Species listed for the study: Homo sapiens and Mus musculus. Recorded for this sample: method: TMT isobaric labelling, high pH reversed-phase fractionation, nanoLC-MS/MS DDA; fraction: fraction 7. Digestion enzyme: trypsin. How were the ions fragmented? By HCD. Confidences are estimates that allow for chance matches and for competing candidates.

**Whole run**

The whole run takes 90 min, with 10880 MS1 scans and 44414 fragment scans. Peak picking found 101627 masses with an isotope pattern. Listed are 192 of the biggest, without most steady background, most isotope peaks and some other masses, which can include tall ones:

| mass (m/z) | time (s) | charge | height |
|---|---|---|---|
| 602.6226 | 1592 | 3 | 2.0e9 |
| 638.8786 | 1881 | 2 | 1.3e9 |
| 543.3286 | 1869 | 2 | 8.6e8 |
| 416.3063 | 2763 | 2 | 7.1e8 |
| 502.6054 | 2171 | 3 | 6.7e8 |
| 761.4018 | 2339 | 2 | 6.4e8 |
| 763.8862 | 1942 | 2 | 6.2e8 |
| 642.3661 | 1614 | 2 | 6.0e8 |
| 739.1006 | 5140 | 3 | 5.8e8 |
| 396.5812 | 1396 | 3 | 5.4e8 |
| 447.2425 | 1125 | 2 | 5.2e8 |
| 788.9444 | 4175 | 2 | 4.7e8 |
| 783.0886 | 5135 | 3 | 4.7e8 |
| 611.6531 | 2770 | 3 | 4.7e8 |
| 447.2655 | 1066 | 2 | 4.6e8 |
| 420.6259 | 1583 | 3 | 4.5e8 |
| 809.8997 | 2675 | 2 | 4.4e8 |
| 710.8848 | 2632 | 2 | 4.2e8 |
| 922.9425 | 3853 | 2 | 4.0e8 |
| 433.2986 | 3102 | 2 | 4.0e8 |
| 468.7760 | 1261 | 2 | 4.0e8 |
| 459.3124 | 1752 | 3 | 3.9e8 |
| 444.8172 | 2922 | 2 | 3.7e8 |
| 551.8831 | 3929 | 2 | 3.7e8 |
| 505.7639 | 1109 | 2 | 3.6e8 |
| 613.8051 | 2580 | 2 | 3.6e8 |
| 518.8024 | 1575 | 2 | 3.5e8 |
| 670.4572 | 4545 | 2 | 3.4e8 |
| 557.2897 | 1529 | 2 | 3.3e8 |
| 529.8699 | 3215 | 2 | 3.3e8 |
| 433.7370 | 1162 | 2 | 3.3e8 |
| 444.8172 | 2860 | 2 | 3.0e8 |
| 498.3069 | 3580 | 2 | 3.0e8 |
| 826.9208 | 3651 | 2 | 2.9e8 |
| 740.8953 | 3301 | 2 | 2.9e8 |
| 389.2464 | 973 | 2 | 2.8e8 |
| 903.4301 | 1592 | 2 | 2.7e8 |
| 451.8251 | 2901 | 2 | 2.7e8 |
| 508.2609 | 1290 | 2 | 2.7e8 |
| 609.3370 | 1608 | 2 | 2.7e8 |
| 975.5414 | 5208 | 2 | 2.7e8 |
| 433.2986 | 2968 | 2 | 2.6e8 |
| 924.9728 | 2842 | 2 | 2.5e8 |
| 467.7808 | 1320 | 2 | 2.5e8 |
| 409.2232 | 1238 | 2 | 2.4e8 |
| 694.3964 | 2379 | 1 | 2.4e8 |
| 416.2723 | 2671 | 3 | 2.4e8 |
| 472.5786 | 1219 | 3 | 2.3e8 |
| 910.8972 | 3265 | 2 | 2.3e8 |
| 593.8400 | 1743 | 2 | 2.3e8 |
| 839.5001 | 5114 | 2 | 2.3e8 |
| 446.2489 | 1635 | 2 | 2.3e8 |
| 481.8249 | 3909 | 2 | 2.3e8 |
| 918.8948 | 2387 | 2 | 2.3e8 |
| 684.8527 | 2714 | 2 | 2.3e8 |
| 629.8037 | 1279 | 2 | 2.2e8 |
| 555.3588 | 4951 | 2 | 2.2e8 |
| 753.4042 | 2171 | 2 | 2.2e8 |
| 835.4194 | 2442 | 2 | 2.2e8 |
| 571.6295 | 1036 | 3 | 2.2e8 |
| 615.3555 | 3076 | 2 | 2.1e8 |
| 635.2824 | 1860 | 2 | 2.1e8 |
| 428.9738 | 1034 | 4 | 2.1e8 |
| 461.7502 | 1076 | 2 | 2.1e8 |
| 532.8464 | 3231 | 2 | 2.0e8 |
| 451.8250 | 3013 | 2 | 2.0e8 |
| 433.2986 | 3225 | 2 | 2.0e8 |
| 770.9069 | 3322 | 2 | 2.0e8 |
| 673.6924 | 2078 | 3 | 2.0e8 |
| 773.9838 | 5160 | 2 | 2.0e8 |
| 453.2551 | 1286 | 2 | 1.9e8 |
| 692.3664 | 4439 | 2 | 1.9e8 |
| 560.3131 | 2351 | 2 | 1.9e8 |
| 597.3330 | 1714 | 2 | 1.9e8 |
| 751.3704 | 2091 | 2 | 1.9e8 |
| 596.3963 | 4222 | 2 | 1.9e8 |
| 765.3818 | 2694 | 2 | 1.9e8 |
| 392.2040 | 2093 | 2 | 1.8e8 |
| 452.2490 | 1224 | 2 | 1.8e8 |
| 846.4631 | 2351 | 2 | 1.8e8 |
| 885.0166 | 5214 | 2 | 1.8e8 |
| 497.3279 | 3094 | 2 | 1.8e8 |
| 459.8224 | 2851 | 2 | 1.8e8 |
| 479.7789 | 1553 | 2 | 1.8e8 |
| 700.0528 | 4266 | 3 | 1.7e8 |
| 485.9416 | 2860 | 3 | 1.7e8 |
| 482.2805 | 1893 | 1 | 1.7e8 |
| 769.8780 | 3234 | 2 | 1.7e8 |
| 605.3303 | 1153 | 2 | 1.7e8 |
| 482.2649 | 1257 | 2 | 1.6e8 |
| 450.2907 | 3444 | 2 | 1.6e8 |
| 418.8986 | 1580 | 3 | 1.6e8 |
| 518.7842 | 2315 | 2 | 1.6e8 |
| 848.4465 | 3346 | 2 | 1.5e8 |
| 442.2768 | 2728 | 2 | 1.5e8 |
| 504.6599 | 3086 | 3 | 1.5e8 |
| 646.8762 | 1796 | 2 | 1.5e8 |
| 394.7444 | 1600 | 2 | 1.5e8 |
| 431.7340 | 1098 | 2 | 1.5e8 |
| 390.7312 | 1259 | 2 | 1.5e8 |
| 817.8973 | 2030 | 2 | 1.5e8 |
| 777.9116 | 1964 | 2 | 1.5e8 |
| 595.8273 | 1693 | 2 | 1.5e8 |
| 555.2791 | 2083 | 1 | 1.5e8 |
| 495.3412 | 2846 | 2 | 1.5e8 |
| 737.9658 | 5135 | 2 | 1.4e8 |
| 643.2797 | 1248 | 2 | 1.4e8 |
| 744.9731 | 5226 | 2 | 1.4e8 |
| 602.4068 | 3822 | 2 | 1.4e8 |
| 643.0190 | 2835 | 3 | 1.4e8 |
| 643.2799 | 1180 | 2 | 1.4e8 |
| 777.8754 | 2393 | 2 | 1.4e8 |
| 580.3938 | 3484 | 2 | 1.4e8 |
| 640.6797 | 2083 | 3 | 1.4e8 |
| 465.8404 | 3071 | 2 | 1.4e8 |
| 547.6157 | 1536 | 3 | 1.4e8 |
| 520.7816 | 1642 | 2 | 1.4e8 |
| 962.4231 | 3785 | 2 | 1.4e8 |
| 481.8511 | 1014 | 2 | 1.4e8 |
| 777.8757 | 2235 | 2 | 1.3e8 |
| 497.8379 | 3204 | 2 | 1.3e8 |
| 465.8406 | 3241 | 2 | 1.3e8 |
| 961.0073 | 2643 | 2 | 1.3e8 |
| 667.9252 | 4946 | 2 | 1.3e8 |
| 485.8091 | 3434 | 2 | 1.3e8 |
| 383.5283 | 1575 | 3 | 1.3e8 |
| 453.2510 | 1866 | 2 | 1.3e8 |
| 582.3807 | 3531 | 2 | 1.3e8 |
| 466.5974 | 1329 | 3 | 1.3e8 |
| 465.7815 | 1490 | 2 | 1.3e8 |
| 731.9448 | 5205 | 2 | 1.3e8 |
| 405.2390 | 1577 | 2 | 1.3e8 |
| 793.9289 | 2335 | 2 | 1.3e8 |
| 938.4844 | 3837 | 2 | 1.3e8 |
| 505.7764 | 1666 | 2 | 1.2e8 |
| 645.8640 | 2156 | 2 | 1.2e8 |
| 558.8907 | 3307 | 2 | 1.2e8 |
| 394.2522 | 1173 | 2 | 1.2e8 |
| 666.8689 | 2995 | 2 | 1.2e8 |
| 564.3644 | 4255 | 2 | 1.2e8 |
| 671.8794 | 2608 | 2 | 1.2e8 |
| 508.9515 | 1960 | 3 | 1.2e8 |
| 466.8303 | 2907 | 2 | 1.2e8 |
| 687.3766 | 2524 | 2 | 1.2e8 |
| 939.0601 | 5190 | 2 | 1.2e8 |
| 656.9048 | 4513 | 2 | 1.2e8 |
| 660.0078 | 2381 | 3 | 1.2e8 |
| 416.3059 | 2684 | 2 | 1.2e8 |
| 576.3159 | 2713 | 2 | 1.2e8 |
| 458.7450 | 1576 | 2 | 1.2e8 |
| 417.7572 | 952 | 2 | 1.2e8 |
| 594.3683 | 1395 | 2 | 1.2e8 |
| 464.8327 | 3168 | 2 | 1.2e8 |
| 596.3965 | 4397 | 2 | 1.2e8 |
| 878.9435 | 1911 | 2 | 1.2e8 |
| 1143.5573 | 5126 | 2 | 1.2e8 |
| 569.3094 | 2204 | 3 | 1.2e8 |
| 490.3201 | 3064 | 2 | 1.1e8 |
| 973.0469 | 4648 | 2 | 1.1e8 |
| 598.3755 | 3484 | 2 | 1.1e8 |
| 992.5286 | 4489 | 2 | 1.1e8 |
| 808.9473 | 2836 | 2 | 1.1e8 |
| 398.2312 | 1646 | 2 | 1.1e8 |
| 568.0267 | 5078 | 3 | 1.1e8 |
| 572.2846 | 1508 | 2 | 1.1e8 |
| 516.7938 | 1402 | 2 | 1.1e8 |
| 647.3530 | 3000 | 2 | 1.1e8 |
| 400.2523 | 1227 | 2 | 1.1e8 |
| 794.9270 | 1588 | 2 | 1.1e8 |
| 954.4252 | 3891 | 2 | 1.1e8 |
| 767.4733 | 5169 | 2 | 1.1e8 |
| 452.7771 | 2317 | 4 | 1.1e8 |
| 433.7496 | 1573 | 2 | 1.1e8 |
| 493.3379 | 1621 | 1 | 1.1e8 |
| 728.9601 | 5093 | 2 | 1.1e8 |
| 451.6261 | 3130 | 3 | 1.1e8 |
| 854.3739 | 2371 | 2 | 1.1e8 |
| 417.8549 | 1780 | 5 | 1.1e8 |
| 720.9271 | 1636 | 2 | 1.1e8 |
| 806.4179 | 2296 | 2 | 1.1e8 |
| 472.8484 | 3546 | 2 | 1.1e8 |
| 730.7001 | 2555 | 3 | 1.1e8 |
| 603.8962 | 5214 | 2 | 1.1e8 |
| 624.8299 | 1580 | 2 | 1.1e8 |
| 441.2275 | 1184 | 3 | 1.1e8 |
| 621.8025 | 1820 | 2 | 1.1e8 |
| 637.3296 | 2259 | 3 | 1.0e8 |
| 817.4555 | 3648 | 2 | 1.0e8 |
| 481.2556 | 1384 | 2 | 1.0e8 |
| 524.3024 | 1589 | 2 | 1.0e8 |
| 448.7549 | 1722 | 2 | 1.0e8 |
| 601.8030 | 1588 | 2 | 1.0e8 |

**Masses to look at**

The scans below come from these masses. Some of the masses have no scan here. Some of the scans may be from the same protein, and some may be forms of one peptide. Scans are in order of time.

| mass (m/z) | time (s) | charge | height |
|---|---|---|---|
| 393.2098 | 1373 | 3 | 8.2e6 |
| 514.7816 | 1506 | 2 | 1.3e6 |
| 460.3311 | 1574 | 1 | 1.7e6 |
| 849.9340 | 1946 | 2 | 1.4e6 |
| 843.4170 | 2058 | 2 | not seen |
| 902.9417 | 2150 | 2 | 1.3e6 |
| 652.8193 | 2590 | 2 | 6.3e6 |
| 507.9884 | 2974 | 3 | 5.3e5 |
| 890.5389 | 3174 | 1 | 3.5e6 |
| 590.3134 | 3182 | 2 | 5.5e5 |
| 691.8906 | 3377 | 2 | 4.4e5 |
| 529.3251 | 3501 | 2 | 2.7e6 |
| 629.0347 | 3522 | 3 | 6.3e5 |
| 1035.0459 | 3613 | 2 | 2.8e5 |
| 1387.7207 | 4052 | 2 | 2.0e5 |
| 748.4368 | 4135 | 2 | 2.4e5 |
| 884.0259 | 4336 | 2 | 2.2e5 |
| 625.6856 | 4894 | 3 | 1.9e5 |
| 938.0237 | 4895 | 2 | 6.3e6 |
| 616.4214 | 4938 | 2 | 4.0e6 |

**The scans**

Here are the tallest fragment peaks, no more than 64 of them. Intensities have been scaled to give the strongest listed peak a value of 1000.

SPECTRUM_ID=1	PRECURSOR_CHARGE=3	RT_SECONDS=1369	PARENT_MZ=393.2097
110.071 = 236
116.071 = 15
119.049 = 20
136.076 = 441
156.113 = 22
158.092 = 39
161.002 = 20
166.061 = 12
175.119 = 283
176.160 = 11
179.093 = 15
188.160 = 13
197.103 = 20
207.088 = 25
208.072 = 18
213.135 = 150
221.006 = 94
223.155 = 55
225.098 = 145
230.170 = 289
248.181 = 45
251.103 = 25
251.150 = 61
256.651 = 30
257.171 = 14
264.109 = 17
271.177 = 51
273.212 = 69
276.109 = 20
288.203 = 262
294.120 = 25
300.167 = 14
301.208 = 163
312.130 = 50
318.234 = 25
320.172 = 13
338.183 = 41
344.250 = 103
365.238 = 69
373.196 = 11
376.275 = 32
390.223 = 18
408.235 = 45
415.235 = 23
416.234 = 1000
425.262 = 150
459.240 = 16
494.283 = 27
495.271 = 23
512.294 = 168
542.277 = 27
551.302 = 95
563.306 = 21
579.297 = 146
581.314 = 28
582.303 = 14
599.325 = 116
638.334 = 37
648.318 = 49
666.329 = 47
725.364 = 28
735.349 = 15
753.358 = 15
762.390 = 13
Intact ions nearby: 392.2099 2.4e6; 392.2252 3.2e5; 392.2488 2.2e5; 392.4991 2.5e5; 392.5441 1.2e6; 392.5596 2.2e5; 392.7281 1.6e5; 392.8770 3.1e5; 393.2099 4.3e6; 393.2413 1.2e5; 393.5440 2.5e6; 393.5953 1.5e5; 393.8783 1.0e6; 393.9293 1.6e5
Interpreted peaks: 175.119 [y1 +R] | 288.203 [y2 +L] | 425.262 [y3 +H] | 213.135 [y3^2+] | 512.294 [y4 +S] | 256.651 [y4^2+] | 599.325 [y5 +S] | 300.167 [y5^2+] | 762.390 [y6 +Y] | 301.208 [b1 +(tmt)-A] | 416.234 [b2 +D] | 579.297 [b3 +Y] | 666.329 [b4 +S] | 753.358 [b5 +S] | 158.092 [y1-NH3] | 271.177 [y2-NH3] | 408.235 [y3-NH3] | 494.283 [y4-H2O] | 495.271 [y4-NH3] | 581.314 [y5-H2O] | 582.303 [y5-NH3] | 648.318 [b4-H2O] | 735.349 [b5-H2O] | 273.212 [a1] | 551.302 [a3] | 638.334 [a4] | 725.364 [a5] | 197.103 [internal SH-CO] | 207.088 [internal SH-H2O] | 223.155 [internal HL-CO] | 225.098 [internal SH] | 251.103 [internal YS] | 251.150 [internal HL] | 294.120 [internal SSH-H2O] | 312.130 [internal SSH] | 320.172 [internal SHL-H2O] | 338.183 [internal SHL] | 110.071 [immonium H] | 136.076 [immonium Y] | 230.170 [tag ion]
Shortlist: {"(tmt)-ADYSSHLR": 0.99}
From: Stalled ribosome sensor GCN1 (Gcn1, E9PVA8)

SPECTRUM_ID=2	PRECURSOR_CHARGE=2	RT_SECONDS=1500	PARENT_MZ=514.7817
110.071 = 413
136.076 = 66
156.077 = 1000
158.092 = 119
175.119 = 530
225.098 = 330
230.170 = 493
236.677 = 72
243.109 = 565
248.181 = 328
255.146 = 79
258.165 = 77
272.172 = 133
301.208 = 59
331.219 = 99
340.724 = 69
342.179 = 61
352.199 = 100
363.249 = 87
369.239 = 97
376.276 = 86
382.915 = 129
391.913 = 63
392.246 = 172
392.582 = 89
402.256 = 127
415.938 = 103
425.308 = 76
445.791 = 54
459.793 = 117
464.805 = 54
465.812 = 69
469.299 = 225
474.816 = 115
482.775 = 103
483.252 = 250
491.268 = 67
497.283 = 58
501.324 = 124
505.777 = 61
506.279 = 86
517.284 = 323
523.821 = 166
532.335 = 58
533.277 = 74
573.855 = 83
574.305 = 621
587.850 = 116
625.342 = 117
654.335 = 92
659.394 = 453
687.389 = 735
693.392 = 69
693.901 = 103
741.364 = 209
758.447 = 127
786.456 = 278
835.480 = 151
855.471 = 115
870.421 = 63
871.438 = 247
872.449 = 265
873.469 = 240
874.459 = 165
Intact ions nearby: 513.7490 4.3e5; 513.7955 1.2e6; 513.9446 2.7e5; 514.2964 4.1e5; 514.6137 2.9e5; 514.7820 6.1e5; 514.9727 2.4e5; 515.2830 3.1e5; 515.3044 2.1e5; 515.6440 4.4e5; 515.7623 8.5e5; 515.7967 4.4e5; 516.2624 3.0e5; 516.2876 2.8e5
Interpreted peaks: 175.119 [y1 +R] | 625.342 [y5] | 491.268 [b3 +(tmt)-SSS] | 654.335 [b4 +Y] | 741.364 [b5 +S] | 158.092 [y1-NH3] | 505.777 [precursor-H2O^2+] | 506.279 [precursor-NH3^2+] | 136.076 [immonium Y] | 230.170 [tag ion]
Shortlist: {"(tmt)-SSSYSIR": 0.90}
From: Zinc finger protein 318 (Znf318, Q99PP2)

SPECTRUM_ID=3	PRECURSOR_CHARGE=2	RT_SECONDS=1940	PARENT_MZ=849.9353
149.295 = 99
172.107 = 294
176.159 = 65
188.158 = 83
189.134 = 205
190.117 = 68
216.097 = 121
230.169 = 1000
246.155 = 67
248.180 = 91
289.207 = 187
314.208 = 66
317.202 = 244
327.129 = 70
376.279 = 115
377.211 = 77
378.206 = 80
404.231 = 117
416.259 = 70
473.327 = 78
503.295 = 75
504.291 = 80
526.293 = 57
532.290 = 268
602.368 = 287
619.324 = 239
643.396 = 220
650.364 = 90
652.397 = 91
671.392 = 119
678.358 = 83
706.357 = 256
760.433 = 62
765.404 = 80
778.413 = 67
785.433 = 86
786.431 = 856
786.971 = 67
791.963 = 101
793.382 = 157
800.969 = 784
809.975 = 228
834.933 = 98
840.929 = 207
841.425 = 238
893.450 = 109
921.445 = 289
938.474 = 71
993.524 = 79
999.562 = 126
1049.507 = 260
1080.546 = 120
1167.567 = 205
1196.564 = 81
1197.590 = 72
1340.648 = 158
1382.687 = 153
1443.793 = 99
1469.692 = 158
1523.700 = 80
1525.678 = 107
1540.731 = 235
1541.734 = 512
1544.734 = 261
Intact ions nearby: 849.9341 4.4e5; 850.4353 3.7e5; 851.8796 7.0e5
Interpreted peaks: 189.134 [y1 +R(me)] | 246.155 [y2 +G] | 416.259 [y4 +GI] | 503.295 [y5 +S] | 650.364 [y6 +F] | 778.413 [y7 +Q] | 993.524 [y9 +SQ] | 1080.546 [y10 +S] | 1167.567 [y11 +S] | 1382.687 [y13 +SQ] | 317.202 [b1 +(tmt)-S] | 404.231 [b2 +S] | 532.290 [b3 +Q] | 619.324 [b4 +S] | 706.357 [b5 +S] | 793.382 [b6 +S] | 921.445 [b7 +Q] | 1049.507 [b8 +Q] | 1196.564 [b9 +F] | 1340.648 [b11 +SG] | 172.107 [y1-NH3] | 289.207 [a1] | 504.291 [a3] | 678.358 [a5] | 893.450 [a7] | 840.929 [precursor-H2O^2+] | 841.425 [precursor-NH3^2+] | 230.169 [tag ion]
Shortlist: {"(tmt)-SSQSSSQQFSGIGR(me)": 0.90}
From: Probable ATP-dependent RNA helicase DDX17 (Ddx17, Q501J6)

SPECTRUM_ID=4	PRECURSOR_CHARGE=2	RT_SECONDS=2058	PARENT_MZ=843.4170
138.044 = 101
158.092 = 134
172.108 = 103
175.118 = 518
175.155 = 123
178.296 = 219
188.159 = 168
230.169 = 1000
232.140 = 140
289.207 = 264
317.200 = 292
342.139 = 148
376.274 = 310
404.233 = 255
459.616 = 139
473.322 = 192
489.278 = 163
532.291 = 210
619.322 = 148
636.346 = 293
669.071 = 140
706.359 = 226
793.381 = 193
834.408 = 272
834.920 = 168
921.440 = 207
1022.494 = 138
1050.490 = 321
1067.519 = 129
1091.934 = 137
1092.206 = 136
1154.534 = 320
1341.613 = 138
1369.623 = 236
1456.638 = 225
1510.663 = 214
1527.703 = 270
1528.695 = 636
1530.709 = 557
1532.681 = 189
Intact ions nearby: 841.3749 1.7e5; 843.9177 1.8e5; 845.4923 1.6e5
Against scan 3, this peptide measures about 13.04 Da lighter. The peaks in common include that scan's b1, b2, b3, b4, b5, b6 and b7. Moved by the same mass: scan 3's y10 to 1067.519, y11 to 1154.534, y13 to 1369.623.
Interpreted peaks: 175.118 [y1 +R] | 232.140 [y2 +G] | 489.278 [y5 +SGI] | 636.346 [y6 +F] | 1067.519 [y10] | 1154.534 [y11 +S] | 1369.623 [y13 +SQ] | 317.200 [b1 +(tmt)-S] | 404.233 [b2 +S] | 532.291 [b3 +Q] | 619.322 [b4 +S] | 706.359 [b5 +S] | 793.381 [b6 +S] | 921.440 [b7 +Q] | 1050.490 [b8 +Q(deam)] | 1341.613 [b11 +FSG] | 158.092 [y1-NH3] | 289.207 [a1] | 1022.494 [a8] | 834.408 [precursor-H2O^2+] | 834.920 [precursor-NH3^2+] | 230.169 [tag ion]
Shortlist: {"(tmt)-SSQSSSQQ(deam)FSGIGR": 0.90, "(tmt)-SSQSSSQ(deam)QFSGIGR": 0.05}
From: Probable ATP-dependent RNA helicase DDX17 (Ddx17, Q501J6)

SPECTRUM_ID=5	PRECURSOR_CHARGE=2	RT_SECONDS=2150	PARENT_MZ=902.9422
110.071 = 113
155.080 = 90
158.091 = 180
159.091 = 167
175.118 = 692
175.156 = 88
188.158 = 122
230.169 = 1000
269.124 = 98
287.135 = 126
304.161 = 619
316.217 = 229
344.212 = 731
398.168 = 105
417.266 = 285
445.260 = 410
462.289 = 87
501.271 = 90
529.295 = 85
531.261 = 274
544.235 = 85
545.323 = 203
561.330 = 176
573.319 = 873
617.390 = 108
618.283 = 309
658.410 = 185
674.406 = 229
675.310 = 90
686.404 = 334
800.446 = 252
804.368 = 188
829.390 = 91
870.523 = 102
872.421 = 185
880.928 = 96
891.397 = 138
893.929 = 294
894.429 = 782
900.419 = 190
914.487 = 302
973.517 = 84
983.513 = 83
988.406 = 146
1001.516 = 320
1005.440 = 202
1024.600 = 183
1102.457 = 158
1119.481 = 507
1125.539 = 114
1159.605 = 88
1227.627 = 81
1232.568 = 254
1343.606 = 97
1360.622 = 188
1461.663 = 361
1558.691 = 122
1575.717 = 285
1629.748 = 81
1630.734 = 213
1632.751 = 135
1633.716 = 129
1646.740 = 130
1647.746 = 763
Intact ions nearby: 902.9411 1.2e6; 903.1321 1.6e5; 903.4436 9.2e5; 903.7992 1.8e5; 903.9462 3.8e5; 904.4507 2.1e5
Interpreted peaks: 175.118 [y1 +R] | 304.161 [y2 +E] | 618.283 [y5 +GQE] | 804.368 [y6 +W] | 891.397 [y7 +S] | 1005.440 [y8 +N] | 1119.481 [y9 +N] | 1232.568 [y10 +I] | 1360.622 [y11 +Q] | 1461.663 [y12 +T] | 344.212 [b1 +(tmt)-N] | 445.260 [b2 +T] | 573.319 [b3 +Q] | 686.404 [b4 +I] | 800.446 [b5 +N] | 914.487 [b6 +N] | 1001.516 [b7 +S] | 158.091 [y1-NH3] | 287.135 [y2-NH3] | 544.235 [y4-NH3] | 988.406 [y8-NH3] | 1102.457 [y9-NH3] | 1343.606 [y11-NH3] | 983.513 [b7-H2O] | 316.217 [a1] | 417.266 [a2] | 545.323 [a3] | 658.410 [a4] | 893.929 [precursor-H2O^2+] | 894.429 [precursor-NH3^2+] | 159.091 [immonium W] | 230.169 [tag ion]
Shortlist: {"(tmt)-NTQINNSWGQEER": 0.99}
From: Galectin-9 (Lgals9, O08573)

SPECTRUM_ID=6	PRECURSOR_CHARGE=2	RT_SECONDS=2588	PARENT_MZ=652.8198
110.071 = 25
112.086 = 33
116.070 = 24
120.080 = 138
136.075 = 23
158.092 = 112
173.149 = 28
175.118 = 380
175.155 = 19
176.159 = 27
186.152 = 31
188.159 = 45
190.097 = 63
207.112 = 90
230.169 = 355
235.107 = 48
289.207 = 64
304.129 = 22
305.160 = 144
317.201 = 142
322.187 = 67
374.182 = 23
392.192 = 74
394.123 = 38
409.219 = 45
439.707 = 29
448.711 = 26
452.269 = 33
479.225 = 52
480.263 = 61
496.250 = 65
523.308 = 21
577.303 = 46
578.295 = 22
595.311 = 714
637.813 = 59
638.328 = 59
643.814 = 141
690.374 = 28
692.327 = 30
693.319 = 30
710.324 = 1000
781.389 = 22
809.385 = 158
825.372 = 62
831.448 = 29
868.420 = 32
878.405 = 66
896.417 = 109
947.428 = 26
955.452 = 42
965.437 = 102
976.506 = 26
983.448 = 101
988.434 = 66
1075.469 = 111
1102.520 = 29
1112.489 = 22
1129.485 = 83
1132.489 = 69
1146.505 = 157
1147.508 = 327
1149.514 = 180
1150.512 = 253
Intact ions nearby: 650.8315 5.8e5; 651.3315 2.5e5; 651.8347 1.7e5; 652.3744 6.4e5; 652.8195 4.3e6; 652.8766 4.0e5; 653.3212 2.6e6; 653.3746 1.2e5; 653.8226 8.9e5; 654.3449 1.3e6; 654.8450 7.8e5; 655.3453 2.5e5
Interpreted peaks: 175.118 [y1 +R] | 322.187 [y2 +F] | 409.219 [y3 +S] | 496.250 [y4 +S] | 825.372 [y7 +DDV] | 988.434 [y8 +Y] | 317.201 [b1 +(tmt)-S] | 480.263 [b2 +Y] | 710.324 [b4 +DD] | 809.385 [b5 +V] | 896.417 [b6 +S] | 983.448 [b7 +S] | 158.092 [y1-NH3] | 305.160 [y2-NH3] | 392.192 [y3-NH3] | 479.225 [y4-NH3] | 577.303 [y5-H2O] | 578.295 [y5-NH3] | 692.327 [y6-H2O] | 693.319 [y6-NH3] | 878.405 [b6-H2O] | 965.437 [b7-H2O] | 289.207 [a1] | 452.269 [a2] | 781.389 [a5] | 868.420 [a6] | 955.452 [a7] | 643.814 [precursor-H2O^2+] | 207.112 [internal SF-CO] | 235.107 [internal SF] | 394.123 [internal YDD] | 112.086 [immonium R-NH3] | 120.080 [immonium F] | 136.075 [immonium Y] | 230.169 [tag ion]
Shortlist: {"(tmt)-SYDDVSSFR": 0.99}
From: Probable rRNA-processing protein EBP2 (Ebna1bp2, Q9D903)

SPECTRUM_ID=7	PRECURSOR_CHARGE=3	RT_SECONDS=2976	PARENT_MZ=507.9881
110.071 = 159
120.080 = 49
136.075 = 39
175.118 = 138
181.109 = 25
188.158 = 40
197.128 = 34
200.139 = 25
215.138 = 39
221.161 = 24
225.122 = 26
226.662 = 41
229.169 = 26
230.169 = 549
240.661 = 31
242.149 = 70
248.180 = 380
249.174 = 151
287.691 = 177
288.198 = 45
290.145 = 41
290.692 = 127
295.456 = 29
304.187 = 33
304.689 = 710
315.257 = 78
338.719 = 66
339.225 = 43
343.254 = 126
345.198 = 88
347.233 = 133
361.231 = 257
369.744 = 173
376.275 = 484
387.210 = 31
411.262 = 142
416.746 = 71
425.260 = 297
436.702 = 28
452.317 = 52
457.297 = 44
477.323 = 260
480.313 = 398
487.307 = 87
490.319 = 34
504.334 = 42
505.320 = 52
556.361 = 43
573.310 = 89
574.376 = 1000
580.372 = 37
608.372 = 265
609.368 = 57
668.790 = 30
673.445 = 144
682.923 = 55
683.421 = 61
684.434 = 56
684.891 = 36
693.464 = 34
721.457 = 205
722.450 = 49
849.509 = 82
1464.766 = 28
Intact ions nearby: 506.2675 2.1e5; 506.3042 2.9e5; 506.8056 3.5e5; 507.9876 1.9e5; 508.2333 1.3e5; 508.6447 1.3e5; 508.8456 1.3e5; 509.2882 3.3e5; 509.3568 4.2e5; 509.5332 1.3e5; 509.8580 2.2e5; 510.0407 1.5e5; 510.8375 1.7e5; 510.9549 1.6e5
Interpreted peaks: 376.275 [y1 +K(tmt)] | 477.323 [y2 +T] | 574.376 [y3 +P] | 287.691 [y3^2+] | 673.445 [y4 +V] | 343.254 [b1 +(tmt)-L] | 480.313 [b2 +H] | 240.661 [b2^2+] | 608.372 [b3 +Q] | 304.689 [b3^2+] | 721.457 [b4 +L] | 361.231 [b4^2+] | 849.509 [b5 +Q] | 425.260 [b5^2+] | 556.361 [y3-H2O] | 416.746 [b5-NH3^2+] | 315.257 [a1] | 452.317 [a2] | 580.372 [a3] | 693.464 [a4] | 197.128 [internal VP] | 242.149 [internal QL] | 110.071 [immonium H] | 230.169 [tag ion]
Shortlist: {"(tmt)-LHQLQVPTK(tmt)": 0.99}
From: Probable rRNA-processing protein EBP2 (Ebna1bp2, Q9D903)

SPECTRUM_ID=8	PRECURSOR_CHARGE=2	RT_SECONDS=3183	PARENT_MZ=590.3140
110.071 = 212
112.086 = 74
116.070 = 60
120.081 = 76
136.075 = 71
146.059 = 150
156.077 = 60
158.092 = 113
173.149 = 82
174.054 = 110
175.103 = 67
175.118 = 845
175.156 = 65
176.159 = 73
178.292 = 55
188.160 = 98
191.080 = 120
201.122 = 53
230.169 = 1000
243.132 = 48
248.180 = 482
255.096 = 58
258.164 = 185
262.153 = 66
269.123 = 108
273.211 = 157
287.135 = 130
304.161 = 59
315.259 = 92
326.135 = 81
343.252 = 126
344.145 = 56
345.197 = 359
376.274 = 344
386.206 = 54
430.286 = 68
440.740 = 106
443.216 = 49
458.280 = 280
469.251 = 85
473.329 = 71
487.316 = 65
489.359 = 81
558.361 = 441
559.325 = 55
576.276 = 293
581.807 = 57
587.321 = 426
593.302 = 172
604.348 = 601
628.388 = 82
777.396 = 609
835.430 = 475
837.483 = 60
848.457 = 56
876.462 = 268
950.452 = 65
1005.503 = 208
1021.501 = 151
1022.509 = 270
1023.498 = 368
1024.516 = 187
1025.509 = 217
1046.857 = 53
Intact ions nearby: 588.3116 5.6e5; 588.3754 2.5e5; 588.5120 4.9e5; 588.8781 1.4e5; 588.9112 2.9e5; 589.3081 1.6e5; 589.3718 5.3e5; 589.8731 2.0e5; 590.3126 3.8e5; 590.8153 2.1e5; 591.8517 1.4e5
Interpreted peaks: 175.118 [y1 +R] | 304.161 [y2 +E] | 593.302 [y4 +W(kyn)V] | 835.430 [y6 +LE] | 345.197 [b1 +(tmt)-D] | 458.280 [b2 +L] | 587.321 [b3 +E] | 777.396 [b4 +W(kyn)] | 876.462 [b5 +V] | 1005.503 [b6 +E] | 158.092 [y1-NH3] | 287.135 [y2-NH3] | 386.206 [y3-NH3] | 576.276 [y4-NH3] | 430.286 [a2] | 559.325 [a3] | 112.086 [immonium R-NH3] | 230.169 [tag ion]
Shortlist: {"(tmt)-DLEW(kyn)VER": 0.90}
From: Probable rRNA-processing protein EBP2 (Ebna1bp2, Q9D903)

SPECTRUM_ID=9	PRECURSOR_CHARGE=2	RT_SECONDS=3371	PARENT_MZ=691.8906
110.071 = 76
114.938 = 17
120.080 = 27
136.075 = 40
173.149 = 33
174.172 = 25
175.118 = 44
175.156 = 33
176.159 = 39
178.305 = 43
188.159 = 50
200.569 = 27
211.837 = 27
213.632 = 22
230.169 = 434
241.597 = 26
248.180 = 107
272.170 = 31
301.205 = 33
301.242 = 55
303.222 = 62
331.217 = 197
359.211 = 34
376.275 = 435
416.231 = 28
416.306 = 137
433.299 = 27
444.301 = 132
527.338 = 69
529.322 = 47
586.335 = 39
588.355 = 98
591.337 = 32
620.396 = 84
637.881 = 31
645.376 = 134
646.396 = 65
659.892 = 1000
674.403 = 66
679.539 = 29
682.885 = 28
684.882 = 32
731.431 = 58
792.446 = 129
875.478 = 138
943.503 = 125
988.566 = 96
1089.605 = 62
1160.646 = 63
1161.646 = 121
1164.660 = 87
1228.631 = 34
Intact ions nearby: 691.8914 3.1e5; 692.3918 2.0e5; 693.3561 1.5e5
Interpreted peaks: nothing assigned
Shortlist: not identified

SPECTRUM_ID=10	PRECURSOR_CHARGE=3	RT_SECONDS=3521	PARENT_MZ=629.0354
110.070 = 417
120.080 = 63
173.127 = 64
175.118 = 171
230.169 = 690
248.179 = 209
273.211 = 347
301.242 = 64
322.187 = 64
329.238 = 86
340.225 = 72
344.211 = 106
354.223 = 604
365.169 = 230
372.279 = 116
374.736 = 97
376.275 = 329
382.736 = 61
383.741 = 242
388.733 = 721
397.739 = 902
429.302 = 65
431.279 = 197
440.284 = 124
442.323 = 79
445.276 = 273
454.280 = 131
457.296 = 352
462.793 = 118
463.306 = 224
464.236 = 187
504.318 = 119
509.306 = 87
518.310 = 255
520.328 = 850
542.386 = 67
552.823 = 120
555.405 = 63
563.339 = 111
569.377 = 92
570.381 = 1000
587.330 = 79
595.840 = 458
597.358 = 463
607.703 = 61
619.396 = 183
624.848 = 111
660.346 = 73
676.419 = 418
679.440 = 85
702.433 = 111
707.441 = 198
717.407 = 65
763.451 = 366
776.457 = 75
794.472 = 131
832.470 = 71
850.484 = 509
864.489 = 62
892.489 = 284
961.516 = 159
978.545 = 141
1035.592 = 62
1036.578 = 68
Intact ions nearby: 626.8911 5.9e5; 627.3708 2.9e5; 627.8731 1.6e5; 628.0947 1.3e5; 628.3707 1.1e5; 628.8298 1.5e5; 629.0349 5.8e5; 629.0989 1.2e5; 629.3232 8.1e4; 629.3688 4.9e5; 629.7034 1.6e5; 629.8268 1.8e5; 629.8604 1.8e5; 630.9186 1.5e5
Interpreted peaks: 376.275 [y1 +K(tmt)] | 463.306 [y2 +S] | 520.328 [y3 +G] | 619.396 [y4 +V] | 676.419 [y5 +G] | 763.451 [y6 +S] | 850.484 [y7 +S] | 978.545 [y8 +Q] | 344.211 [b1 +(tmt)-N] | 457.296 [b2 +L] | 570.381 [b3 +L] | 707.441 [b4 +H] | 354.223 [b4^2+] | 794.472 [b5 +S] | 397.739 [b5^2+] | 454.280 [b6^2+ +L] | 518.310 [b7^2+ +Q] | 832.470 [y7-H2O] | 961.516 [y8-NH3] | 776.457 [b5-H2O] | 388.733 [b5-H2O^2+] | 445.276 [b6-H2O^2+] | 509.306 [b7-H2O^2+] | 552.823 [b8-H2O^2+] | 624.848 [b10-H2O^2+] | 429.302 [a2] | 542.386 [a3] | 679.440 [a4] | 110.070 [immonium H] | 230.169 [tag ion]
Shortlist: {"(tmt)-NLLHSLQSSGVGSK(tmt)": 0.99}
From: Stalled ribosome sensor GCN1 (Gcn1, E9PVA8)

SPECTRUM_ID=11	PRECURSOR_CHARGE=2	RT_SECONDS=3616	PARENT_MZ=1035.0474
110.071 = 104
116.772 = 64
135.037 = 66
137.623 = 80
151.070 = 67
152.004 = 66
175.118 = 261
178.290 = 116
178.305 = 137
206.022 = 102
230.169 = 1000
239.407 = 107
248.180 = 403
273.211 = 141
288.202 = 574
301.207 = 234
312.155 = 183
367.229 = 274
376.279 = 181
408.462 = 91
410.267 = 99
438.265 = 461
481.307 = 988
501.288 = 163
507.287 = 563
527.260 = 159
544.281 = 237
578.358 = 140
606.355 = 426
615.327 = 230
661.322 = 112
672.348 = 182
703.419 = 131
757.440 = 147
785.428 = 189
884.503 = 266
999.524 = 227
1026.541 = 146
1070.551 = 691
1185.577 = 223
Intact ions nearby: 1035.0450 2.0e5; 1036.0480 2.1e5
Interpreted peaks: 175.118 [y1 +R] | 544.281 [y5] | 1070.551 [y10] | 301.207 [b1 +(tmt)-A] | 501.288 [b3 +AE] | 615.327 [b4 +N] | 672.348 [b5 +G] | 785.428 [b6 +L] | 884.503 [b7 +V] | 999.524 [b8 +N(deam)] | 1185.577 [b10 +GE] | 527.260 [y5-NH3] | 273.211 [a1] | 757.440 [a6] | 1026.541 [precursor-NH3^2+] | 230.169 [tag ion]
Shortlist: {"(tmt)-AAENGLVN(deam)GENLIPNGTR": 0.90}
From: Actin-histidine N-methyltransferase (Setd3, Q91WC0)

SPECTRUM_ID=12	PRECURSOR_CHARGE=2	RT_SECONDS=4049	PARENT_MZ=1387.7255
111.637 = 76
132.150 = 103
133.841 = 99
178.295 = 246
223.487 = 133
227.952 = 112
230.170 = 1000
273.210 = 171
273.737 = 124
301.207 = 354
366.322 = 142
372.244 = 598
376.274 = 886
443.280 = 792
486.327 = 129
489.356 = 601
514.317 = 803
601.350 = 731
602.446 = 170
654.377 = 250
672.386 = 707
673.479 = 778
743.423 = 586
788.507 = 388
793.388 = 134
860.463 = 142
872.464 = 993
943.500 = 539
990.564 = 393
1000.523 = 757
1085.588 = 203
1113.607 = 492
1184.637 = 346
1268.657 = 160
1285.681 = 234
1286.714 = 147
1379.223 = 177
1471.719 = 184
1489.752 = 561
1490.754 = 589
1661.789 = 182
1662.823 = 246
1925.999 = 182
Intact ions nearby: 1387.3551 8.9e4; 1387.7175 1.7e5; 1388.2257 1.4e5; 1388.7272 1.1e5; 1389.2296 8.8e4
Interpreted peaks: 376.274 [y1 +K(tmt)] | 489.356 [y2 +L] | 602.446 [y3 +L] | 673.479 [y4 +A] | 788.507 [y5 +D] | 990.564 [y7 +SD] | 1489.752 [y12] | 301.207 [b1 +(tmt)-A] | 372.244 [b2 +A] | 443.280 [b3 +A] | 514.317 [b4 +A] | 601.350 [b5 +S] | 672.386 [b6 +A] | 743.423 [b7 +A] | 872.464 [b8 +E] | 943.500 [b9 +A] | 1000.523 [b10 +G] | 1113.607 [b11 +I] | 1184.637 [b12 +A] | 1285.681 [b13 +T] | 654.377 [b6-H2O] | 273.210 [a1] | 230.170 [tag ion] | 1490.754 [y12 13C]
Shortlist: {"(tmt)-AAAASAAEAGIATPGTEDSDDALLK(tmt)": 0.99}
From: 26S proteasome non-ATPase regulatory subunit 4 (Psmd4, O35226)

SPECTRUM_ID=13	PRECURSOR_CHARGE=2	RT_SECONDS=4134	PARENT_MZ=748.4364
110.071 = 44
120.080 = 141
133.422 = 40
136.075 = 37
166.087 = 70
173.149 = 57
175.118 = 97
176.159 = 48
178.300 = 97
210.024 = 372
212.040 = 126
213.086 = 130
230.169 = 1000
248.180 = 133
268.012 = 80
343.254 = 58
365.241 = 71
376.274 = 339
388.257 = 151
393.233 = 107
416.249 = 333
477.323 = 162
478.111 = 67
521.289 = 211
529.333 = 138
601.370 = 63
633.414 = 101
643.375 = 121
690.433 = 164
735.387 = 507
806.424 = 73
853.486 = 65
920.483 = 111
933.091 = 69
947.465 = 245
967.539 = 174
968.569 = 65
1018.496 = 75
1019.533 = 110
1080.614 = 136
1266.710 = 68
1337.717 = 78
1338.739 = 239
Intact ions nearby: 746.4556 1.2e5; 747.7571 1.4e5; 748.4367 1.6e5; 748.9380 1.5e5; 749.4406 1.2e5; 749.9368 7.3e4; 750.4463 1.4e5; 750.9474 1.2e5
Interpreted peaks: 376.274 [y1 +K(tmt)] | 477.323 [y2 +T] | 633.414 [y4 +GV] | 690.433 [y5 +G] | 853.486 [y6 +Y] | 967.539 [y7 +N] | 1080.614 [y8 +L] | 416.249 [b1 +(tmt)-W] | 529.333 [b2 +L] | 643.375 [b3 +N] | 920.483 [b6 +YGG] | 388.257 [a1] | 136.075 [immonium Y] | 230.169 [tag ion]
Shortlist: {"(tmt)-WLNYGGVTK(tmt)": 0.99}
From: DNA primase small subunit (Prim1, P20664)

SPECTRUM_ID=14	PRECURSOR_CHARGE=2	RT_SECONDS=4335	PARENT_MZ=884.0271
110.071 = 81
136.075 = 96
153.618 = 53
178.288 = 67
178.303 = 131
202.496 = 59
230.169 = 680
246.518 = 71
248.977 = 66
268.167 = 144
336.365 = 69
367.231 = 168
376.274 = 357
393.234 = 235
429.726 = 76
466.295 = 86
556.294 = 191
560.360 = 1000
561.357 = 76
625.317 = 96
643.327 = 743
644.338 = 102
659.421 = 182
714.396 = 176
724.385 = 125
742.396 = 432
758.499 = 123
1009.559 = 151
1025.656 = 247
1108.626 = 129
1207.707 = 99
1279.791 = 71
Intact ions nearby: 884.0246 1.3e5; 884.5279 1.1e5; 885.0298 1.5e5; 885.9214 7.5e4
Interpreted peaks: 376.274 [y1 +K(tmt)] | 560.360 [y3 +PS] | 659.421 [y4 +V] | 758.499 [y5 +V] | 1025.656 [y8 +PVA] | 393.234 [b1 +(tmt)-Y] | 556.294 [b2 +Y] | 643.327 [b3 +S] | 742.396 [b4 +V] | 1009.559 [b7 +PVA] | 1108.626 [b8 +V] | 1207.707 [b9 +V] | 625.317 [b3-H2O] | 724.385 [b4-H2O] | 268.167 [internal PVA] | 367.231 [internal VPVA] | 136.075 [immonium Y] | 230.169 [tag ion]
Shortlist: {"(tmt)-YYSVPVAVVPSK(tmt)": 0.99}
From: Guided entry of tail-anchored proteins factor 1 (Get1, Q8K0D7)

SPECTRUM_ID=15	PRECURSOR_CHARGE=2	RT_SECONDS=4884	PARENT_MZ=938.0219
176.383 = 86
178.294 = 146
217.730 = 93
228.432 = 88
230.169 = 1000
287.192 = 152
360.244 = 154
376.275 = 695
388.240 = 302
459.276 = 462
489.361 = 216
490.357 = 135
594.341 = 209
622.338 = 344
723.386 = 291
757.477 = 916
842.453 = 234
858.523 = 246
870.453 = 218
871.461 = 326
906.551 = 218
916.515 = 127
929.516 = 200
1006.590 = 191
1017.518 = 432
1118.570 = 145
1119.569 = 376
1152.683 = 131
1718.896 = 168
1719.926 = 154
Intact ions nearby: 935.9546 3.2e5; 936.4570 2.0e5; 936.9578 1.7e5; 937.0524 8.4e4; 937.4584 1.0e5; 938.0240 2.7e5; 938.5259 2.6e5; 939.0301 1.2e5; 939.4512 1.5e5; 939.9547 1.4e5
Interpreted peaks: 376.275 [y1 +K(tmt)] | 489.361 [y2 +L] | 757.477 [y5 +PGN] | 858.523 [y6 +T] | 287.192 [b1 +(tmt)-G] | 388.240 [b2 +T] | 459.276 [b3 +A] | 622.338 [b4 +Y] | 723.386 [b5 +T] | 870.453 [b6 +F] | 1017.518 [b7 +F] | 1118.570 [b8 +T] | 360.244 [a2] | 594.341 [a4] | 842.453 [a6] | 929.516 [precursor-NH3^2+] | 230.169 [tag ion]
Shortlist: {"(tmt)-GTAYTFFTPGNLK(tmt)": 0.99}
From: Probable ATP-dependent RNA helicase DDX17 (Ddx17, Q501J6)

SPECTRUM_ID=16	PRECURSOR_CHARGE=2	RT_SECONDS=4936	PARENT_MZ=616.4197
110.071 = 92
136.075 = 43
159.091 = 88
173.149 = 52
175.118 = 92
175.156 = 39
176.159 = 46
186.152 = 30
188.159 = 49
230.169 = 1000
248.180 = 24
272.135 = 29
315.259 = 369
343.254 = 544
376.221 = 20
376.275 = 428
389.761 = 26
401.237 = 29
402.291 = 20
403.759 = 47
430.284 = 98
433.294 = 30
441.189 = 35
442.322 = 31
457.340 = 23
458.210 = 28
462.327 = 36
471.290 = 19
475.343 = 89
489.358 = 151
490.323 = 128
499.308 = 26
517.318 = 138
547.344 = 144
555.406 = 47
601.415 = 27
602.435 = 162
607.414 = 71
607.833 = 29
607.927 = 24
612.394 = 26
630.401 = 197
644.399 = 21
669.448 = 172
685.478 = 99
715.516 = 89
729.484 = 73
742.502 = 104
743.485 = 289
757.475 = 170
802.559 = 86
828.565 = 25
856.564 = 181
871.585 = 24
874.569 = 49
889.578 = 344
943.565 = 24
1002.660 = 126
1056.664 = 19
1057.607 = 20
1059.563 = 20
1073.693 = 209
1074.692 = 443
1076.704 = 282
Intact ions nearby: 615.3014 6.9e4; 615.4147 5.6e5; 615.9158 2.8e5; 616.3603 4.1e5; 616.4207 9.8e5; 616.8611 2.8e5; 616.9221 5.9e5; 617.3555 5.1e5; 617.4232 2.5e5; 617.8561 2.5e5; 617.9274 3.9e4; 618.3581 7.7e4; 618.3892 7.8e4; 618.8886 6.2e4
Interpreted peaks: 376.275 [y1 +K(tmt)] | 489.358 [y2 +I] | 802.559 [y5 +SLL] | 343.254 [b1 +(tmt)-L] | 430.284 [b2 +S] | 517.318 [b3 +S] | 630.401 [b4 +L] | 743.485 [b5 +L] | 856.564 [b6 +I] | 871.585 [y6-H2O] | 499.308 [b3-H2O] | 612.394 [b4-H2O] | 315.259 [a1] | 402.291 [a2] | 607.414 [precursor-H2O^2+] | 401.237 [internal SSLL] | 230.169 [tag ion]
Shortlist: {"(tmt)-LSSLLIK(tmt)": 0.60, "(tmt)-ISSLILK(tmt)": 0.15}
From: Stalled ribosome sensor GCN1 (Gcn1, E9PVA8) (or a close relative), if the peptide is right

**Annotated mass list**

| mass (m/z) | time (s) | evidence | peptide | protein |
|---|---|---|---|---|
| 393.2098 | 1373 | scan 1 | (tmt)-ADYSSHLR | Gcn1 |
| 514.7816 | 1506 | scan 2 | (tmt)-SSSYSIR | Znf318 |
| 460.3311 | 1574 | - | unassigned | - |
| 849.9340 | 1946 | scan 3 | (tmt)-SSQSSSQQFSGIGR(me) | Ddx17 |
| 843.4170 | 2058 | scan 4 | (tmt)-SSQSSSQQ(deam)FSGIGR (site uncertain) | Ddx17 |
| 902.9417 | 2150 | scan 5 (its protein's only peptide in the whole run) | (tmt)-NTQINNSWGQEER | Lgals9 (rests on one peptide) |
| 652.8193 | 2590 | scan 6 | (tmt)-SYDDVSSFR | Ebna1bp2 |
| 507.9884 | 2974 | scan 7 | (tmt)-LHQLQVPTK(tmt) | Ebna1bp2 |
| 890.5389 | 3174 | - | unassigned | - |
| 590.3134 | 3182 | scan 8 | (tmt)-DLEW(kyn)VER | Ebna1bp2 |
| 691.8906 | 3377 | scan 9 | unassigned | - |
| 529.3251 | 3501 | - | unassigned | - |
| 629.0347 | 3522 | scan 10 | (tmt)-NLLHSLQSSGVGSK(tmt) | Gcn1 |
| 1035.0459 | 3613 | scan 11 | (tmt)-AAENGLVN(deam)GENLIPNGTR | Setd3 |
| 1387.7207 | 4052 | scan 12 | (tmt)-AAAASAAEAGIATPGTEDSDDALLK(tmt) | Psmd4 |
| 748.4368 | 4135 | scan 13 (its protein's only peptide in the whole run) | (tmt)-WLNYGGVTK(tmt) | Prim1 (rests on one peptide) |
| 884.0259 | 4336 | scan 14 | (tmt)-YYSVPVAVVPSK(tmt) | Get1 |
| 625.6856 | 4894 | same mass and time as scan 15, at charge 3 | (tmt)-GTAYTFFTPGNLK(tmt) | Ddx17 |
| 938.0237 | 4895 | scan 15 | (tmt)-GTAYTFFTPGNLK(tmt) | Ddx17 |
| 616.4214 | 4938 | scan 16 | (tmt)-LSSLLIK(tmt) (uncertain) | Gcn1 (or a close relative), if the peptide is right |

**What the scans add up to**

- Scans 1 and 10: 2 peptides of Stalled ribosome sensor GCN1 (Gcn1, E9PVA8). These scans cover residues 88-101 and 2184-2191 of its 2671 residues. Scan 16 may belong here too.
- Scans 3, 4 and 15: 2 peptides of Probable ATP-dependent RNA helicase DDX17 (Ddx17, Q501J6). These scans cover residues 437-449 and 592-605 of its 650 residues.
- Scans 6, 7 and 8: 3 peptides of Probable rRNA-processing protein EBP2 (Ebna1bp2, Q9D903). These scans cover residues 63-69, 123-131 and 264-272 of its 306 residues.